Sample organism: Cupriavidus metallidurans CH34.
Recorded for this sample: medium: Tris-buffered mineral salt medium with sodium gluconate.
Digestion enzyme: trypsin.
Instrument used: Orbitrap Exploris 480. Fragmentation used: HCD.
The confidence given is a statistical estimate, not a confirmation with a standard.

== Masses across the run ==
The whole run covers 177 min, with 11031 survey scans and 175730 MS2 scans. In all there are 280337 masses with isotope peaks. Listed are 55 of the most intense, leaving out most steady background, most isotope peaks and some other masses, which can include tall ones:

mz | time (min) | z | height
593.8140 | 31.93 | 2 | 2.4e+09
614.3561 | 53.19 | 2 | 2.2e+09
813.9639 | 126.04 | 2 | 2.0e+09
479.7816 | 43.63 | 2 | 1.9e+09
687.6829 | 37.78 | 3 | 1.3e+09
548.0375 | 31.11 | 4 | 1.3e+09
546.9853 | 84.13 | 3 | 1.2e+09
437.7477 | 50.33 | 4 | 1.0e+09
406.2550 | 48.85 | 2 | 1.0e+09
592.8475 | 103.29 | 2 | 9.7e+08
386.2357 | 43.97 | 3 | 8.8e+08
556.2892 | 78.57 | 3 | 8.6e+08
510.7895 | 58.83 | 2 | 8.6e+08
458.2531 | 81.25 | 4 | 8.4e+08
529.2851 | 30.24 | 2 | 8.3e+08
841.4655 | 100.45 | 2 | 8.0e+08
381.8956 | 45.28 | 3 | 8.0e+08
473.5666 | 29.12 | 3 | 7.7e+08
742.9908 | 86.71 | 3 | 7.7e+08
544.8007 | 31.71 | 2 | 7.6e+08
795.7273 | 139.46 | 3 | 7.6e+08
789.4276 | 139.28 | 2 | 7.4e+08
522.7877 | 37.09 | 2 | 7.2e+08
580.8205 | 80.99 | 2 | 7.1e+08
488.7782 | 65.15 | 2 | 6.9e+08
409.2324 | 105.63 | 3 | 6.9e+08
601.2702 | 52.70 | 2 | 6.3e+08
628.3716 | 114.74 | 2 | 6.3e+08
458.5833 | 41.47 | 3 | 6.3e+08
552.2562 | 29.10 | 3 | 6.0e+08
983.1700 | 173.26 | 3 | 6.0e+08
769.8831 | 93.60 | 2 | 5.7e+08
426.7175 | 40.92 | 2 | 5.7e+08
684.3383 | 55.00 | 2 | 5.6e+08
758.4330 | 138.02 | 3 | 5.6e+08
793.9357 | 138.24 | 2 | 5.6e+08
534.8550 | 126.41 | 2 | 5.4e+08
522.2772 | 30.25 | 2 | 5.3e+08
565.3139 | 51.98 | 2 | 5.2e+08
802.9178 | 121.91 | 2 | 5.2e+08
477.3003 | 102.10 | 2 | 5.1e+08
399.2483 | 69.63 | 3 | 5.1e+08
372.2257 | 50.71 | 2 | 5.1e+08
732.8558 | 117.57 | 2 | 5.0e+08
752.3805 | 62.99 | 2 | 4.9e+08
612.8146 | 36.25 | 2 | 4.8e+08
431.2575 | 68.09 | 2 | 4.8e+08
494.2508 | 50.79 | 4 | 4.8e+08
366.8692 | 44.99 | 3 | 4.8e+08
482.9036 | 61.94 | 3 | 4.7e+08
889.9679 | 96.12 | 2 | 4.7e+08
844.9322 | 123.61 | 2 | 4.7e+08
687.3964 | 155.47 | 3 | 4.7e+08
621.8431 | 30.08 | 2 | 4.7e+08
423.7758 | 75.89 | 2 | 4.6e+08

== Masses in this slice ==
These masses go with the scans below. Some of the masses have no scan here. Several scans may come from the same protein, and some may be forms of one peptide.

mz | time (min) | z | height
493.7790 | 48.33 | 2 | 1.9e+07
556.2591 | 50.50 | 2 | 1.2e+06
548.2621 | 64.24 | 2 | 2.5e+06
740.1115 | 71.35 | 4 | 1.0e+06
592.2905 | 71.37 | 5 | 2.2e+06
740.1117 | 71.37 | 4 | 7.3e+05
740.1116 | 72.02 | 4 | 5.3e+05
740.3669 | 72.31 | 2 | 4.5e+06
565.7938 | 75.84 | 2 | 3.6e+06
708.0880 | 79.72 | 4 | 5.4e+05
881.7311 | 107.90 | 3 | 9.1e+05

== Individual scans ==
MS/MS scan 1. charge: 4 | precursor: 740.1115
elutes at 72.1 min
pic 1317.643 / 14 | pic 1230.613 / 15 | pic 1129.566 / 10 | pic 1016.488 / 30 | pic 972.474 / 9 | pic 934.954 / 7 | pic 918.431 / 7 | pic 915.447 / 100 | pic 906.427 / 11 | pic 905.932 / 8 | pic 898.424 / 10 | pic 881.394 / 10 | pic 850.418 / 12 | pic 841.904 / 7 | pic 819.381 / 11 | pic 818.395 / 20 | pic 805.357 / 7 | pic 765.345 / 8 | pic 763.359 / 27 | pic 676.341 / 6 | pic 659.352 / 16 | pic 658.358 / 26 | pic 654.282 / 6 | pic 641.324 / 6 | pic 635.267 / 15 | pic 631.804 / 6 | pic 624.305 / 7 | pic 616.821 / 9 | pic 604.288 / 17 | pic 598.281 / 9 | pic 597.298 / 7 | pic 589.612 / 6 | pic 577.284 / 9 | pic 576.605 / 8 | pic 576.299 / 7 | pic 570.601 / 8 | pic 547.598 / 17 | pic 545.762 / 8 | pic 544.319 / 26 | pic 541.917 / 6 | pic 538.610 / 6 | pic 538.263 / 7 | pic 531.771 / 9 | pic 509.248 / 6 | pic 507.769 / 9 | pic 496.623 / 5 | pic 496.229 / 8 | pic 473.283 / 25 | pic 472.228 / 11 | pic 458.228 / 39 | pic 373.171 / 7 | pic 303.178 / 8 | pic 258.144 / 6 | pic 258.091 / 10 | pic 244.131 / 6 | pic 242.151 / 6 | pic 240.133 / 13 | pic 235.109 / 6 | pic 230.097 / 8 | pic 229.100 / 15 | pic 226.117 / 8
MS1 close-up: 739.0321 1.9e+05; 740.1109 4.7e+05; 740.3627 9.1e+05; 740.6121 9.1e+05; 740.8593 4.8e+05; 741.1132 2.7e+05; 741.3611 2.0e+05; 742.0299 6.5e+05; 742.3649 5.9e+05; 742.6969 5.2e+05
Proposed peptide: KEDFDKPMVGIAN(+0.98)GHSTITPC(+57.02)NAGLQR 90%
Source protein: Dihydroxy-acid dehydratase (ilvD, Q1LJJ9)
Peak assignments: 303.178 [y2], 473.283 [y4], 544.319 [y5], 658.358 [y6], 818.395 [y7], 915.447 [y8], 458.228 [y8(2+)], 1016.488 [y9], 1129.566 [y10], 1230.613 [y11], 1317.643 [y12], 905.932 [y17(2+)], 258.144 [b2], 373.171 [b3], 635.267 [b5], 763.359 [b6], 496.229 [b8(2+)], 545.762 [b9(2+)], 547.598 [b15(3+)], 576.605 [b16(3+)], 641.324 [y6-17], 898.424 [y8-17], 240.133 [b2-18], 906.427 [b17-17(2+)], 229.100 [internal PM], 230.097 [internal PC(+57.02)-28], 242.151 [internal LQ], 258.091 [internal PC(+57.02)]

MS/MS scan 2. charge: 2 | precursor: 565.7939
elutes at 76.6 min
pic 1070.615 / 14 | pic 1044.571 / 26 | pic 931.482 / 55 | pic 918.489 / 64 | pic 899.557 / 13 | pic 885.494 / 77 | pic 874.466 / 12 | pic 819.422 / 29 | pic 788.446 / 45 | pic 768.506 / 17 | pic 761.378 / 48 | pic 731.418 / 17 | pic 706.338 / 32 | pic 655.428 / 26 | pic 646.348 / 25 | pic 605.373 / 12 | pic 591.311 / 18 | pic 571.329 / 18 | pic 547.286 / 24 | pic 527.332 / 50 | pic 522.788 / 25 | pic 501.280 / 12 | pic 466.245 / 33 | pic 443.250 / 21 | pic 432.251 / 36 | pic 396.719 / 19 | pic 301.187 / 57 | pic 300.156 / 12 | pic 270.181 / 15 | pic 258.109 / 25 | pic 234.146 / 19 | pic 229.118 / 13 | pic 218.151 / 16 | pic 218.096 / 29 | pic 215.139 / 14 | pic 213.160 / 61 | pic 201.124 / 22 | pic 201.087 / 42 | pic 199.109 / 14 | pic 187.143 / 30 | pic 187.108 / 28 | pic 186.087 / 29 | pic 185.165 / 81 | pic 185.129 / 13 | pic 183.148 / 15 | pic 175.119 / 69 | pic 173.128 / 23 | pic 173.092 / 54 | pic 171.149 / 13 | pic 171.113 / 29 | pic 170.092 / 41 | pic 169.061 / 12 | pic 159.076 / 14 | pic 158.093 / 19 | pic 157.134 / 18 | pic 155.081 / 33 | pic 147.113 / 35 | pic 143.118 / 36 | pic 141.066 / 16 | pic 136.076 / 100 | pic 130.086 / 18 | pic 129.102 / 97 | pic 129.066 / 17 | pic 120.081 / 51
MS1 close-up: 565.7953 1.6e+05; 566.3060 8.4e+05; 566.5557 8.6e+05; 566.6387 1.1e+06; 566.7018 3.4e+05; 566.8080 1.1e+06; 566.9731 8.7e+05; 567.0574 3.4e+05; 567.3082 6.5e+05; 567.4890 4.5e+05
Proposed peptide: NMPGGMIALAR 90%
Source protein: Dihydroxy-acid dehydratase (ilvD, Q1LJJ9)
Peak assignments: 175.119 [y1], 731.418 [y7], 788.446 [y8], 885.494 [y9], 443.250 [y9(2+)], 158.093 [y1-17], 218.096 [a2]

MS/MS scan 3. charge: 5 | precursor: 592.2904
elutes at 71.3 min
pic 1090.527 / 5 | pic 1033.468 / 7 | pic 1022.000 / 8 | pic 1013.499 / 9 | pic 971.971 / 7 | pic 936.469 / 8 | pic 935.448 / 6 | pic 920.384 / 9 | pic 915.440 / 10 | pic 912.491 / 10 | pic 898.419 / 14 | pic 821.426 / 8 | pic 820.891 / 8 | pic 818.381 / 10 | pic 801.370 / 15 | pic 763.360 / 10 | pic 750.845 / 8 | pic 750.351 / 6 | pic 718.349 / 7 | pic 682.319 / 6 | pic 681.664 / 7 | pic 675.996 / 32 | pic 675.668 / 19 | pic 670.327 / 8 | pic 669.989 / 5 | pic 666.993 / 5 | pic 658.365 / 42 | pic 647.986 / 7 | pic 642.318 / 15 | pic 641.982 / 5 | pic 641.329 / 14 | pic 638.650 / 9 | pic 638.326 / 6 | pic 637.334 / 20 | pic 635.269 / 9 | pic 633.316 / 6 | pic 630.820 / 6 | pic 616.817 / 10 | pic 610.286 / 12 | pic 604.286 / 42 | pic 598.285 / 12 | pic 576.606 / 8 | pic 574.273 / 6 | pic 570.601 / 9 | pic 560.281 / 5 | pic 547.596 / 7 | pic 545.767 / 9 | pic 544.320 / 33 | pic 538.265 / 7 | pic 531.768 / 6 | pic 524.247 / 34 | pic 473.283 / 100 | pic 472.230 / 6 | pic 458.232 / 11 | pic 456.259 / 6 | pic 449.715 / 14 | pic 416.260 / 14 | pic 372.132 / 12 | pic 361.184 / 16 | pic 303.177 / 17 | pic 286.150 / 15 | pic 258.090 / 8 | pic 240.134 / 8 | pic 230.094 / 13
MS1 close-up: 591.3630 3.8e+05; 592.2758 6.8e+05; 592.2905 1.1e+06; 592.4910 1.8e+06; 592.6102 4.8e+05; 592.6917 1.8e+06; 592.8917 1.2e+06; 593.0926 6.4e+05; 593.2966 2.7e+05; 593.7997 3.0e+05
Same neutral mass as scan 1, at another charge. Recurring here: that scan's b16(3+), y2, y4, y5, y6, y7, y8 and y8(2+).
Proposed peptide: KEDFDKPMVGIAN(+0.98)GHSTITPC(+57.02)NAGLQR 90%
Source protein: Dihydroxy-acid dehydratase (ilvD, Q1LJJ9)
Peak assignments: 303.177 [y2], 416.260 [y3], 473.283 [y4], 544.320 [y5], 658.365 [y6], 818.381 [y7], 915.440 [y8], 458.232 [y8(2+)], 635.269 [b5], 763.360 [b6], 1090.527 [b9], 545.767 [b9(2+)], 574.273 [b10(2+)], 630.820 [b11(2+)], 820.891 [b15(2+)], 547.596 [b15(3+)], 576.606 [b16(3+)], 610.286 [b17(3+)], 647.986 [b18(3+)], 1022.000 [b19(2+)], 681.664 [b19(3+)], 286.150 [y2-17], 456.259 [y4-17], 641.329 [y6-17], 801.370 [y7-17], 898.419 [y8-17], 449.715 [y8-17(2+)], 240.134 [b2-18], 1013.499 [b19-17(2+)], 230.094 [internal PC(+57.02)-28], 258.090 [internal PC(+57.02)], 372.132 [internal PC(+57.02)N]

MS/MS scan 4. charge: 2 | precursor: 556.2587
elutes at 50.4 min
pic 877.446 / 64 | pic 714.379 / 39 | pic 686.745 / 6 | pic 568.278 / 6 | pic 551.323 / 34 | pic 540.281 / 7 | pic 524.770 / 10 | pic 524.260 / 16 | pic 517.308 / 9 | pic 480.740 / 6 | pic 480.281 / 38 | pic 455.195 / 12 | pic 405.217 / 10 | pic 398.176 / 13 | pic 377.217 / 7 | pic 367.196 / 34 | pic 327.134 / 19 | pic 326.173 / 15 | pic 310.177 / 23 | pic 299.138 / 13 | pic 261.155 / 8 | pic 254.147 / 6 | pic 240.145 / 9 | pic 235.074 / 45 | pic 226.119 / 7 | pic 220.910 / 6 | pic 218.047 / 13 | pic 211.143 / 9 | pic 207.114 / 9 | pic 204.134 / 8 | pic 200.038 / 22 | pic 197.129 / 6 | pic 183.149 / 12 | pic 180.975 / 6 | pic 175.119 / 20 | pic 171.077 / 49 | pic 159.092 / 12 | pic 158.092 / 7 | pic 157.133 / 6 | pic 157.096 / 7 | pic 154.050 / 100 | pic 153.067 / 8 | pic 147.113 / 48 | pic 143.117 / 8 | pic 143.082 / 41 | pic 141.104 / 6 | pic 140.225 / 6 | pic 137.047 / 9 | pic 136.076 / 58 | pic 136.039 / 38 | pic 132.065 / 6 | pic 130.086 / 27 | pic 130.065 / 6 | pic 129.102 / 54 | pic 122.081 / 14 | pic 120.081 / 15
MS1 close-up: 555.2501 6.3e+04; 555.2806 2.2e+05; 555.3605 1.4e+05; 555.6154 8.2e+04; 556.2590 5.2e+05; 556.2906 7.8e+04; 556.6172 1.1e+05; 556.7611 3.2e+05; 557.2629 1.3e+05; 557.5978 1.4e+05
Proposed peptide: SM(+15.99)YYALGYK 99%
Source protein: Dihydroxy-acid dehydratase (ilvD, Q1LJJ9)
Peak assignments: 147.113 [y1], 310.177 [y2], 367.196 [y3], 480.281 [y4], 551.323 [y5], 714.379 [y6], 877.446 [y7], 235.074 [b2], 129.102 [y1-18], 130.086 [y1-17], 171.077 [b2-64], 524.260 [parent-64(2+)], 136.076 [immonium Y]

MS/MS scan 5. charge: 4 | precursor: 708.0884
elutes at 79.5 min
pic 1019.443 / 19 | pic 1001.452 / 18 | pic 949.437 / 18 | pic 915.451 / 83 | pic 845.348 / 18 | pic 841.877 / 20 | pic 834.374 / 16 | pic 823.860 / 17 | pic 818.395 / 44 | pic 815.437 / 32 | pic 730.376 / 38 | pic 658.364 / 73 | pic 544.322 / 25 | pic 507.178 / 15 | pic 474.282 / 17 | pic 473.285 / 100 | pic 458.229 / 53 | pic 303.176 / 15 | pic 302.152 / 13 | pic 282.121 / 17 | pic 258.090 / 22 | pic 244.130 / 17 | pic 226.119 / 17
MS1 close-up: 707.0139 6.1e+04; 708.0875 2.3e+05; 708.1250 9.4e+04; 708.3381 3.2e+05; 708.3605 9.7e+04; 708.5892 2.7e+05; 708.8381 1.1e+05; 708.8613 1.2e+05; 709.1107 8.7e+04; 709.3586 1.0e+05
Against scan 3, this peptide measures about 128.09 Da lighter. The peaks in common include scan 3's y2, y4, y5, y6, y7, y8 and y8(2+). Shifted by that mass: that scan's b5 to 507.178 (b4 here).
Proposed peptide: EDFDKPMVGIAN(+0.98)GHSTITPC(+57.02)NAGLQR 90%
Source protein: Dihydroxy-acid dehydratase (ilvD, Q1LJJ9)
Peak assignments: 303.176 [y2], 473.285 [y4], 544.322 [y5], 658.364 [y6], 818.395 [y7], 915.451 [y8], 458.229 [y8(2+)], 507.178 [b4], 1019.443 [b9], 845.348 [b7-18], 1001.452 [b9-18], 841.877 [b16-18(2+)], 949.437 [b18-17(2+)], 244.130 [internal DK], 258.090 [internal PC(+57.02)], 282.121 [internal GHS]

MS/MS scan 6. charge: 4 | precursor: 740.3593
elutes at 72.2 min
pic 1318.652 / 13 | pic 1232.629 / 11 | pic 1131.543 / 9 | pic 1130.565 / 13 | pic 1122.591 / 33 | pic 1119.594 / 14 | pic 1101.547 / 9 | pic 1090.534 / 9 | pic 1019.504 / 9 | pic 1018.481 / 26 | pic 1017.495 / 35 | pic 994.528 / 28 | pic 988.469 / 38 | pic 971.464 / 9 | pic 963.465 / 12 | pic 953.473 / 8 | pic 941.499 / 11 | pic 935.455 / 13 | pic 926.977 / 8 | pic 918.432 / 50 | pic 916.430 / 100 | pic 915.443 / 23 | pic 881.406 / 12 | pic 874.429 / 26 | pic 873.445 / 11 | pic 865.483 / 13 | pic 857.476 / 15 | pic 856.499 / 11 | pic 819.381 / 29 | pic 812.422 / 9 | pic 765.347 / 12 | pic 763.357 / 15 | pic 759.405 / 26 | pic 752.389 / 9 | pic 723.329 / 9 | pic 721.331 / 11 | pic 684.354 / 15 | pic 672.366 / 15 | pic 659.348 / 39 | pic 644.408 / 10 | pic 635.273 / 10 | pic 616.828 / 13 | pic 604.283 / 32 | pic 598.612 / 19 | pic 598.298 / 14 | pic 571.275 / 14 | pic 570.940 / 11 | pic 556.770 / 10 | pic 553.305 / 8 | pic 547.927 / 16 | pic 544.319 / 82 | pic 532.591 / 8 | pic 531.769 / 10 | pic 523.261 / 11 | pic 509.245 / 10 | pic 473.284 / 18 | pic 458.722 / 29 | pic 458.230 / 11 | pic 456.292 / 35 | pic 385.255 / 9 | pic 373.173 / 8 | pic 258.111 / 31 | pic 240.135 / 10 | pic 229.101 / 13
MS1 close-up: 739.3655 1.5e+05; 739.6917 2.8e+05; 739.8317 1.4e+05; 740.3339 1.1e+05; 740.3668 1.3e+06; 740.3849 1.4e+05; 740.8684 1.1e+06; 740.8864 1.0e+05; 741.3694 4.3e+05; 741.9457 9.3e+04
Proposed peptide: KEDFDKPMVGIANGHSTITPC(+57.02)N(+0.98)AGLQR via the M+1 peak 80%
Source protein: Dihydroxy-acid dehydratase (ilvD, Q1LJJ9), if the peptide is right
Peak assignments: 473.284 [y4], 544.319 [y5], 659.348 [y6], 819.381 [y7], 916.430 [y8], 458.722 [y8(2+)], 1017.495 [y9], 509.245 [y9(2+)], 1130.565 [y10], 1318.652 [y12], 373.173 [b3], 635.273 [b5], 763.357 [b6], 1090.534 [b9], 556.770 [y10-18(2+)], 240.135 [b2-18]

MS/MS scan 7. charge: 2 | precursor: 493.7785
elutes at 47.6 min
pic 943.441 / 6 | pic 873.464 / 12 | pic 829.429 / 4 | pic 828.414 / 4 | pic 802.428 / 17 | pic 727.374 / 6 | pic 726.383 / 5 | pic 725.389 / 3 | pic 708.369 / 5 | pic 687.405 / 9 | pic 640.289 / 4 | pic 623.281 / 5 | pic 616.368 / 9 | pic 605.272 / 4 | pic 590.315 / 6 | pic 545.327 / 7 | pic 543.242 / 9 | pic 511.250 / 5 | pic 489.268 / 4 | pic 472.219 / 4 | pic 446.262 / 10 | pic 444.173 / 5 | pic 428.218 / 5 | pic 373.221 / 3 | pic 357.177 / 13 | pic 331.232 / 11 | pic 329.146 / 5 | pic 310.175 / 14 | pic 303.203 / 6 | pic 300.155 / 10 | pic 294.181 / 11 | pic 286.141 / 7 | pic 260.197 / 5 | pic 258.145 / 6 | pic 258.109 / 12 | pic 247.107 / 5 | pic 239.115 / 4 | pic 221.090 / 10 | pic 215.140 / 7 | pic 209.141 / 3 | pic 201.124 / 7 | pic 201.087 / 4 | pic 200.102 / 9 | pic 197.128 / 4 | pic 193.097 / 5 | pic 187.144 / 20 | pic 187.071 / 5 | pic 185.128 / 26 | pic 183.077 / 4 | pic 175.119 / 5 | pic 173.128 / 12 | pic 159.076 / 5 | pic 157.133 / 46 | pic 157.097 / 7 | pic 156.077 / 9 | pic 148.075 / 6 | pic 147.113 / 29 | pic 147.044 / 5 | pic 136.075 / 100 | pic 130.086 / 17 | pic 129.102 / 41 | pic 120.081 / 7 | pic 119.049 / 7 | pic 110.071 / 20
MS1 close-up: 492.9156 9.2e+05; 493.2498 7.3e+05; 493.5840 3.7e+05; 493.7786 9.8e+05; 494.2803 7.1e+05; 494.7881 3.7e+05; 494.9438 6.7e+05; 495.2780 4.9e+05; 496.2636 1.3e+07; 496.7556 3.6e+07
Proposed peptide: LADAAVDAIK 99%
Source protein: Dihydroxy-acid dehydratase (ilvD, Q1LJJ9)
Peak assignments: 147.113 [y1], 260.197 [y2], 331.232 [y3], 446.262 [y4], 545.327 [y5], 616.368 [y6], 687.405 [y7], 802.428 [y8], 873.464 [y9], 185.128 [b2], 300.155 [b3], 727.374 [b8], 129.102 [y1-18], 130.086 [y1-17], 157.133 [a2], 258.109 [internal ADA], 286.141 [internal AVD], 329.146 [internal ADAA], 357.177 [internal DAAV]
Likely interfering peptide: YGVTIDTHTADGVK, 3+, precursor 492.92. Ions: 221.090 [b2], 303.203 [y3], 489.268 [y5], 590.315 [y6], 943.441 [y9]

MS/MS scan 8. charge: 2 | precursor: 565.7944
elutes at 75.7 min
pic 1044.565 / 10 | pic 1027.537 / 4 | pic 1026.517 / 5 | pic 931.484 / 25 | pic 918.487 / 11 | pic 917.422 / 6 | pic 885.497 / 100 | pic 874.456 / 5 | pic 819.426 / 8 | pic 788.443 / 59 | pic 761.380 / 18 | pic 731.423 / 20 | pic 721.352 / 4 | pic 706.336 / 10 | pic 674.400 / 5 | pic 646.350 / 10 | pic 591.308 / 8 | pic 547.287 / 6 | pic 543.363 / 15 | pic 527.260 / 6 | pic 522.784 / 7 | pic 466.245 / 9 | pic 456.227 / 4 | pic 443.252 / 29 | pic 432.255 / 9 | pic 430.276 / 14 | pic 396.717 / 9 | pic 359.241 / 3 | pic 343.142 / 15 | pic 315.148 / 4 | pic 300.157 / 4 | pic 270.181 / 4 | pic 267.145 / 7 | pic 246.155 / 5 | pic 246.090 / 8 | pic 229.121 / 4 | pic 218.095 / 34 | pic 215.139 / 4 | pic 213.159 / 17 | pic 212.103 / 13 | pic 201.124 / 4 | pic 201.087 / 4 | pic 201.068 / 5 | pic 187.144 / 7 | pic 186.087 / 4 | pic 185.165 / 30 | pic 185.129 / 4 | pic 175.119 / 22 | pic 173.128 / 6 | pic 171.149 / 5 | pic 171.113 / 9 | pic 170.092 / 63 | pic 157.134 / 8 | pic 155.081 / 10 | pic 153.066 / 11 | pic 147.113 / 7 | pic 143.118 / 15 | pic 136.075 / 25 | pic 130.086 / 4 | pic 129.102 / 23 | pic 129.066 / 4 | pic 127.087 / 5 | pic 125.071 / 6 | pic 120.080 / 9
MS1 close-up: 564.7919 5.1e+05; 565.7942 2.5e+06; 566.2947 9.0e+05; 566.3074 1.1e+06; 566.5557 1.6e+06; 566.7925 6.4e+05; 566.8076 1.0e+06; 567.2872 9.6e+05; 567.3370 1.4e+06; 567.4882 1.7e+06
Same precursor as scan 2. Recurring here: scan 2's y1, y7, y8, y9 and y9(2+).
Proposed peptide: NMPGGMIALAR 99%
Source protein: Dihydroxy-acid dehydratase (ilvD, Q1LJJ9)
Peak assignments: 175.119 [y1], 246.155 [y2], 359.241 [y3], 430.276 [y4], 543.363 [y5], 674.400 [y6], 731.423 [y7], 788.443 [y8], 885.497 [y9], 443.252 [y9(2+)], 246.090 [b2], 343.142 [b3], 218.095 [a2], 315.148 [a3], 127.087 [internal PG-28], 155.081 [internal PG], 157.134 [internal IA-28], 185.129 [internal IA], 212.103 [internal PGG], 456.227 [internal PGGMI], 527.260 [internal PGGMIA]

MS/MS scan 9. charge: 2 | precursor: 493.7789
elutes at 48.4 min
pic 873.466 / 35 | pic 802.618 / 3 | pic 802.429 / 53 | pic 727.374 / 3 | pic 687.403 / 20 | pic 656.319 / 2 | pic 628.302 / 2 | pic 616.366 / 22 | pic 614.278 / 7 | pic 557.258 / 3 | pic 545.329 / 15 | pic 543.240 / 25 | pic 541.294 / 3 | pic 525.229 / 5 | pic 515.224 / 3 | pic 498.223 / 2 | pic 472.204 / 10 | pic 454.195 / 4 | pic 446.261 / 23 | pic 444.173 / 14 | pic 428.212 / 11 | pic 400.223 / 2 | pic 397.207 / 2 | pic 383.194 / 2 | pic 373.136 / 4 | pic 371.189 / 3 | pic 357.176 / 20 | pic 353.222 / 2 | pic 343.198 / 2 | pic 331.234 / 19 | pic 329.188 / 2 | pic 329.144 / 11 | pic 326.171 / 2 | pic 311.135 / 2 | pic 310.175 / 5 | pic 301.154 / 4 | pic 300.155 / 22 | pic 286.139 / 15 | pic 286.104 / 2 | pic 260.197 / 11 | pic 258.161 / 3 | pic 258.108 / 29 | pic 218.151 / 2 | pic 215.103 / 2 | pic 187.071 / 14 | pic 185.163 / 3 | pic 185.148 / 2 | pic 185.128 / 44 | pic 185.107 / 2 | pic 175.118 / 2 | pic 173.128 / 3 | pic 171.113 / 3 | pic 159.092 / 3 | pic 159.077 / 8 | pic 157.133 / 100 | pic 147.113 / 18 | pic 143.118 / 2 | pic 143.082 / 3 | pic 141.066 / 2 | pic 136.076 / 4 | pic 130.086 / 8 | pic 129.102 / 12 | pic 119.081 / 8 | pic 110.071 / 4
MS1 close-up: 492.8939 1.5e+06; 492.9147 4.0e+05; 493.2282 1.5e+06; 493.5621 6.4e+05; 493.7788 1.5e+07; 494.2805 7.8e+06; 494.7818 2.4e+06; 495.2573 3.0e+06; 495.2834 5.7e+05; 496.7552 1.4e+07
Same precursor as scan 7. Shared peaks include that scan's y2, y3, y4, y5, y6, y7, y8 and y9.
Proposed peptide: LADAAVDAIK 99%
Source protein: Dihydroxy-acid dehydratase (ilvD, Q1LJJ9)
Peak assignments: 147.113 [y1], 260.197 [y2], 331.234 [y3], 446.261 [y4], 545.329 [y5], 616.366 [y6], 687.403 [y7], 802.429 [y8], 873.466 [y9], 185.128 [b2], 300.155 [b3], 371.189 [b4], 541.294 [b6], 656.319 [b7], 129.102 [y1-18], 130.086 [y1-17], 157.133 [a2], 343.198 [a4], 143.082 [internal AA], 143.118 [internal AV-28], 159.077 [internal AD-28], 171.113 [internal AV], 187.071 [internal AD], 215.103 [internal VD], 258.108 [internal ADA], 286.139 [internal AVD], 329.144 [internal ADAA], 357.176 [internal DAAV]

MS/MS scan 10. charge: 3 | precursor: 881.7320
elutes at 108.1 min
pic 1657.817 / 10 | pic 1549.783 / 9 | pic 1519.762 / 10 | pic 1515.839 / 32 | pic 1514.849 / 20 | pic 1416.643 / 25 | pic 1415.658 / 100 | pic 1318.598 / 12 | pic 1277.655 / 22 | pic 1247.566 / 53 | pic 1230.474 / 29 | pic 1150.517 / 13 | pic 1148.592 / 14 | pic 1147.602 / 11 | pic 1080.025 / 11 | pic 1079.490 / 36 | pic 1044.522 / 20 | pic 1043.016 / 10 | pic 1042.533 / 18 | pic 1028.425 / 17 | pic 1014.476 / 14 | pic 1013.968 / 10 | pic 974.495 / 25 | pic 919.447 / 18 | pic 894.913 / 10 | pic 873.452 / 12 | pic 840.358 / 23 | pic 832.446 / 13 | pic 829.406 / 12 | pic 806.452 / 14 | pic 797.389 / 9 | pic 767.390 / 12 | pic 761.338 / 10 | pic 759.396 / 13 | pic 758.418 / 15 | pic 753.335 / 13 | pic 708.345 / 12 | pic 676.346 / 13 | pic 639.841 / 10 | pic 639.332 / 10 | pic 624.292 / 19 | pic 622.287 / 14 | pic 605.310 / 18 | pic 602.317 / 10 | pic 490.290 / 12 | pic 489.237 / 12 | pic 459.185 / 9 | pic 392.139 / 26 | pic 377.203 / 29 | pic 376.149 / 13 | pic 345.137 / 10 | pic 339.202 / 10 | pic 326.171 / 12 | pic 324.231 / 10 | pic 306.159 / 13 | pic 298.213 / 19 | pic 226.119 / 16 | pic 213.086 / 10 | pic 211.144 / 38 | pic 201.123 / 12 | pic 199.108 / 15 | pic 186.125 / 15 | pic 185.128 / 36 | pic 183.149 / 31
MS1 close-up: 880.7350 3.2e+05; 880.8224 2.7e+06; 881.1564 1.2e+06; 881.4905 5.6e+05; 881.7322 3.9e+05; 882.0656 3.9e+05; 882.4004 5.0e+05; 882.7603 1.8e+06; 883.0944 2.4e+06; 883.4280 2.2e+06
Proposed peptide: ASDANPQIFGTPTISDGMSMGTEGMK 90%
Source protein: Dihydroxy-acid dehydratase (ilvD, Q1LJJ9)
Peak assignments: 622.287 [y6], 753.335 [y7], 840.358 [y8], 1028.425 [y10], 1230.474 [y12], 345.137 [b4], 459.185 [b5], 797.389 [b8]

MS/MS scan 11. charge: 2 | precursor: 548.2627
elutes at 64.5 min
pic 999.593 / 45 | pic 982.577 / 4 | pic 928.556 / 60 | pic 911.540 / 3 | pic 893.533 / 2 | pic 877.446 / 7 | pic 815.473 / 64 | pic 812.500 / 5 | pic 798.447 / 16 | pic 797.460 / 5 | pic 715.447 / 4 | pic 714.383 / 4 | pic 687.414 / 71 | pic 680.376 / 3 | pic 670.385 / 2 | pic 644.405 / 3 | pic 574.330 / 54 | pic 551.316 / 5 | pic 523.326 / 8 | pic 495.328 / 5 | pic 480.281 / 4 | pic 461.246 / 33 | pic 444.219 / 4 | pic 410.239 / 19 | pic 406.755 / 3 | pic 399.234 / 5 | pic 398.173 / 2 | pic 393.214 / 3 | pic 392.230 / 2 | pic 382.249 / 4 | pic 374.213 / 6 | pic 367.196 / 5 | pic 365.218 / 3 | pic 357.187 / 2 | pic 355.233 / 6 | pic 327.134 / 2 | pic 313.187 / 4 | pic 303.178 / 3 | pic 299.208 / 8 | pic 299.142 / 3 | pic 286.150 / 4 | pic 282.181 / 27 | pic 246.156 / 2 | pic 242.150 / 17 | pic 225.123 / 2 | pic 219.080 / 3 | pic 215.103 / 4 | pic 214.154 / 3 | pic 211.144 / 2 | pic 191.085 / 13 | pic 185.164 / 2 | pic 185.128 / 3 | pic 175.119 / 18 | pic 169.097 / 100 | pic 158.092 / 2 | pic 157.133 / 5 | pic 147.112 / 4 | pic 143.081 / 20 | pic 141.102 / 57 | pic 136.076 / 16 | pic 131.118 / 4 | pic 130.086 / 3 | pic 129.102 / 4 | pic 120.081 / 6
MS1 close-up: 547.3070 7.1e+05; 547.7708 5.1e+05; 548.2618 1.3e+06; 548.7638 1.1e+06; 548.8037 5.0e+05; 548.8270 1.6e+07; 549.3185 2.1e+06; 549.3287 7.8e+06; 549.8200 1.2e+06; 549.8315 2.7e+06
Relative to scan 4, the neutral mass is about 15.99 Da lighter. Shared peaks include scan 4's y1, y3, y4, y5, y6 and y7. Shifted by that mass: that scan's b2 to 219.080.
Proposed peptide: SMYYALGYK 90%
Source protein: Dihydroxy-acid dehydratase (ilvD, Q1LJJ9)
Peak assignments: 147.112 [y1], 367.196 [y3], 480.281 [y4], 551.316 [y5], 714.383 [y6], 877.446 [y7], 219.080 [b2], 129.102 [y1-18], 130.086 [y1-17], 191.085 [a2], 136.076 [immonium Y]
Likely interfering peptide: PALQLISAQR, 2+, precursor 548.83. Ions: 169.097 [b2], 175.119 [y1], 282.181 [b3], 303.178 [y2], 374.213 [y3], 410.239 [b4], 461.246 [y4], 523.326 [b5], 574.330 [y5], 687.414 [y6], 815.473 [y7], 928.556 [y8], 999.593 [y9]

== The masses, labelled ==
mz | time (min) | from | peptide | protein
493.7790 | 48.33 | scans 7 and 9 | LADAAVDAIK | ilvD
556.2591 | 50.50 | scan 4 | SM(+15.99)YYALGYK | ilvD
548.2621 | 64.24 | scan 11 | SMYYALGYK | ilvD
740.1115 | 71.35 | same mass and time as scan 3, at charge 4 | KEDFDKPMVGIAN(+0.98)GHSTITPC(+57.02)NAGLQR | ilvD
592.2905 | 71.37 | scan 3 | KEDFDKPMVGIAN(+0.98)GHSTITPC(+57.02)NAGLQR | ilvD
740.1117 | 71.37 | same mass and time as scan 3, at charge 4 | KEDFDKPMVGIAN(+0.98)GHSTITPC(+57.02)NAGLQR | ilvD
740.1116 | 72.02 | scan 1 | KEDFDKPMVGIAN(+0.98)GHSTITPC(+57.02)NAGLQR | ilvD
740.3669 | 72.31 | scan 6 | KEDFDKPMVGIANGHSTITPC(+57.02)N(+0.98)AGLQR via the M+1 peak (uncertain) | ilvD, if the peptide is right
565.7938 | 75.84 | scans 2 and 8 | NMPGGMIALAR | ilvD
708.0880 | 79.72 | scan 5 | EDFDKPMVGIAN(+0.98)GHSTITPC(+57.02)NAGLQR | ilvD
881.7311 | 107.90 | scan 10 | ASDANPQIFGTPTISDGMSMGTEGMK | ilvD

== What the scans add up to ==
- Scans 1, 2, 3, 4, 5, 7, 8, 9, 10 and 11: 6 peptides of Dihydroxy-acid dehydratase (ilvD, Q1LJJ9). These scans cover residues 21-92 and 126-136 of its 557 residues. Scan 6 may belong here too.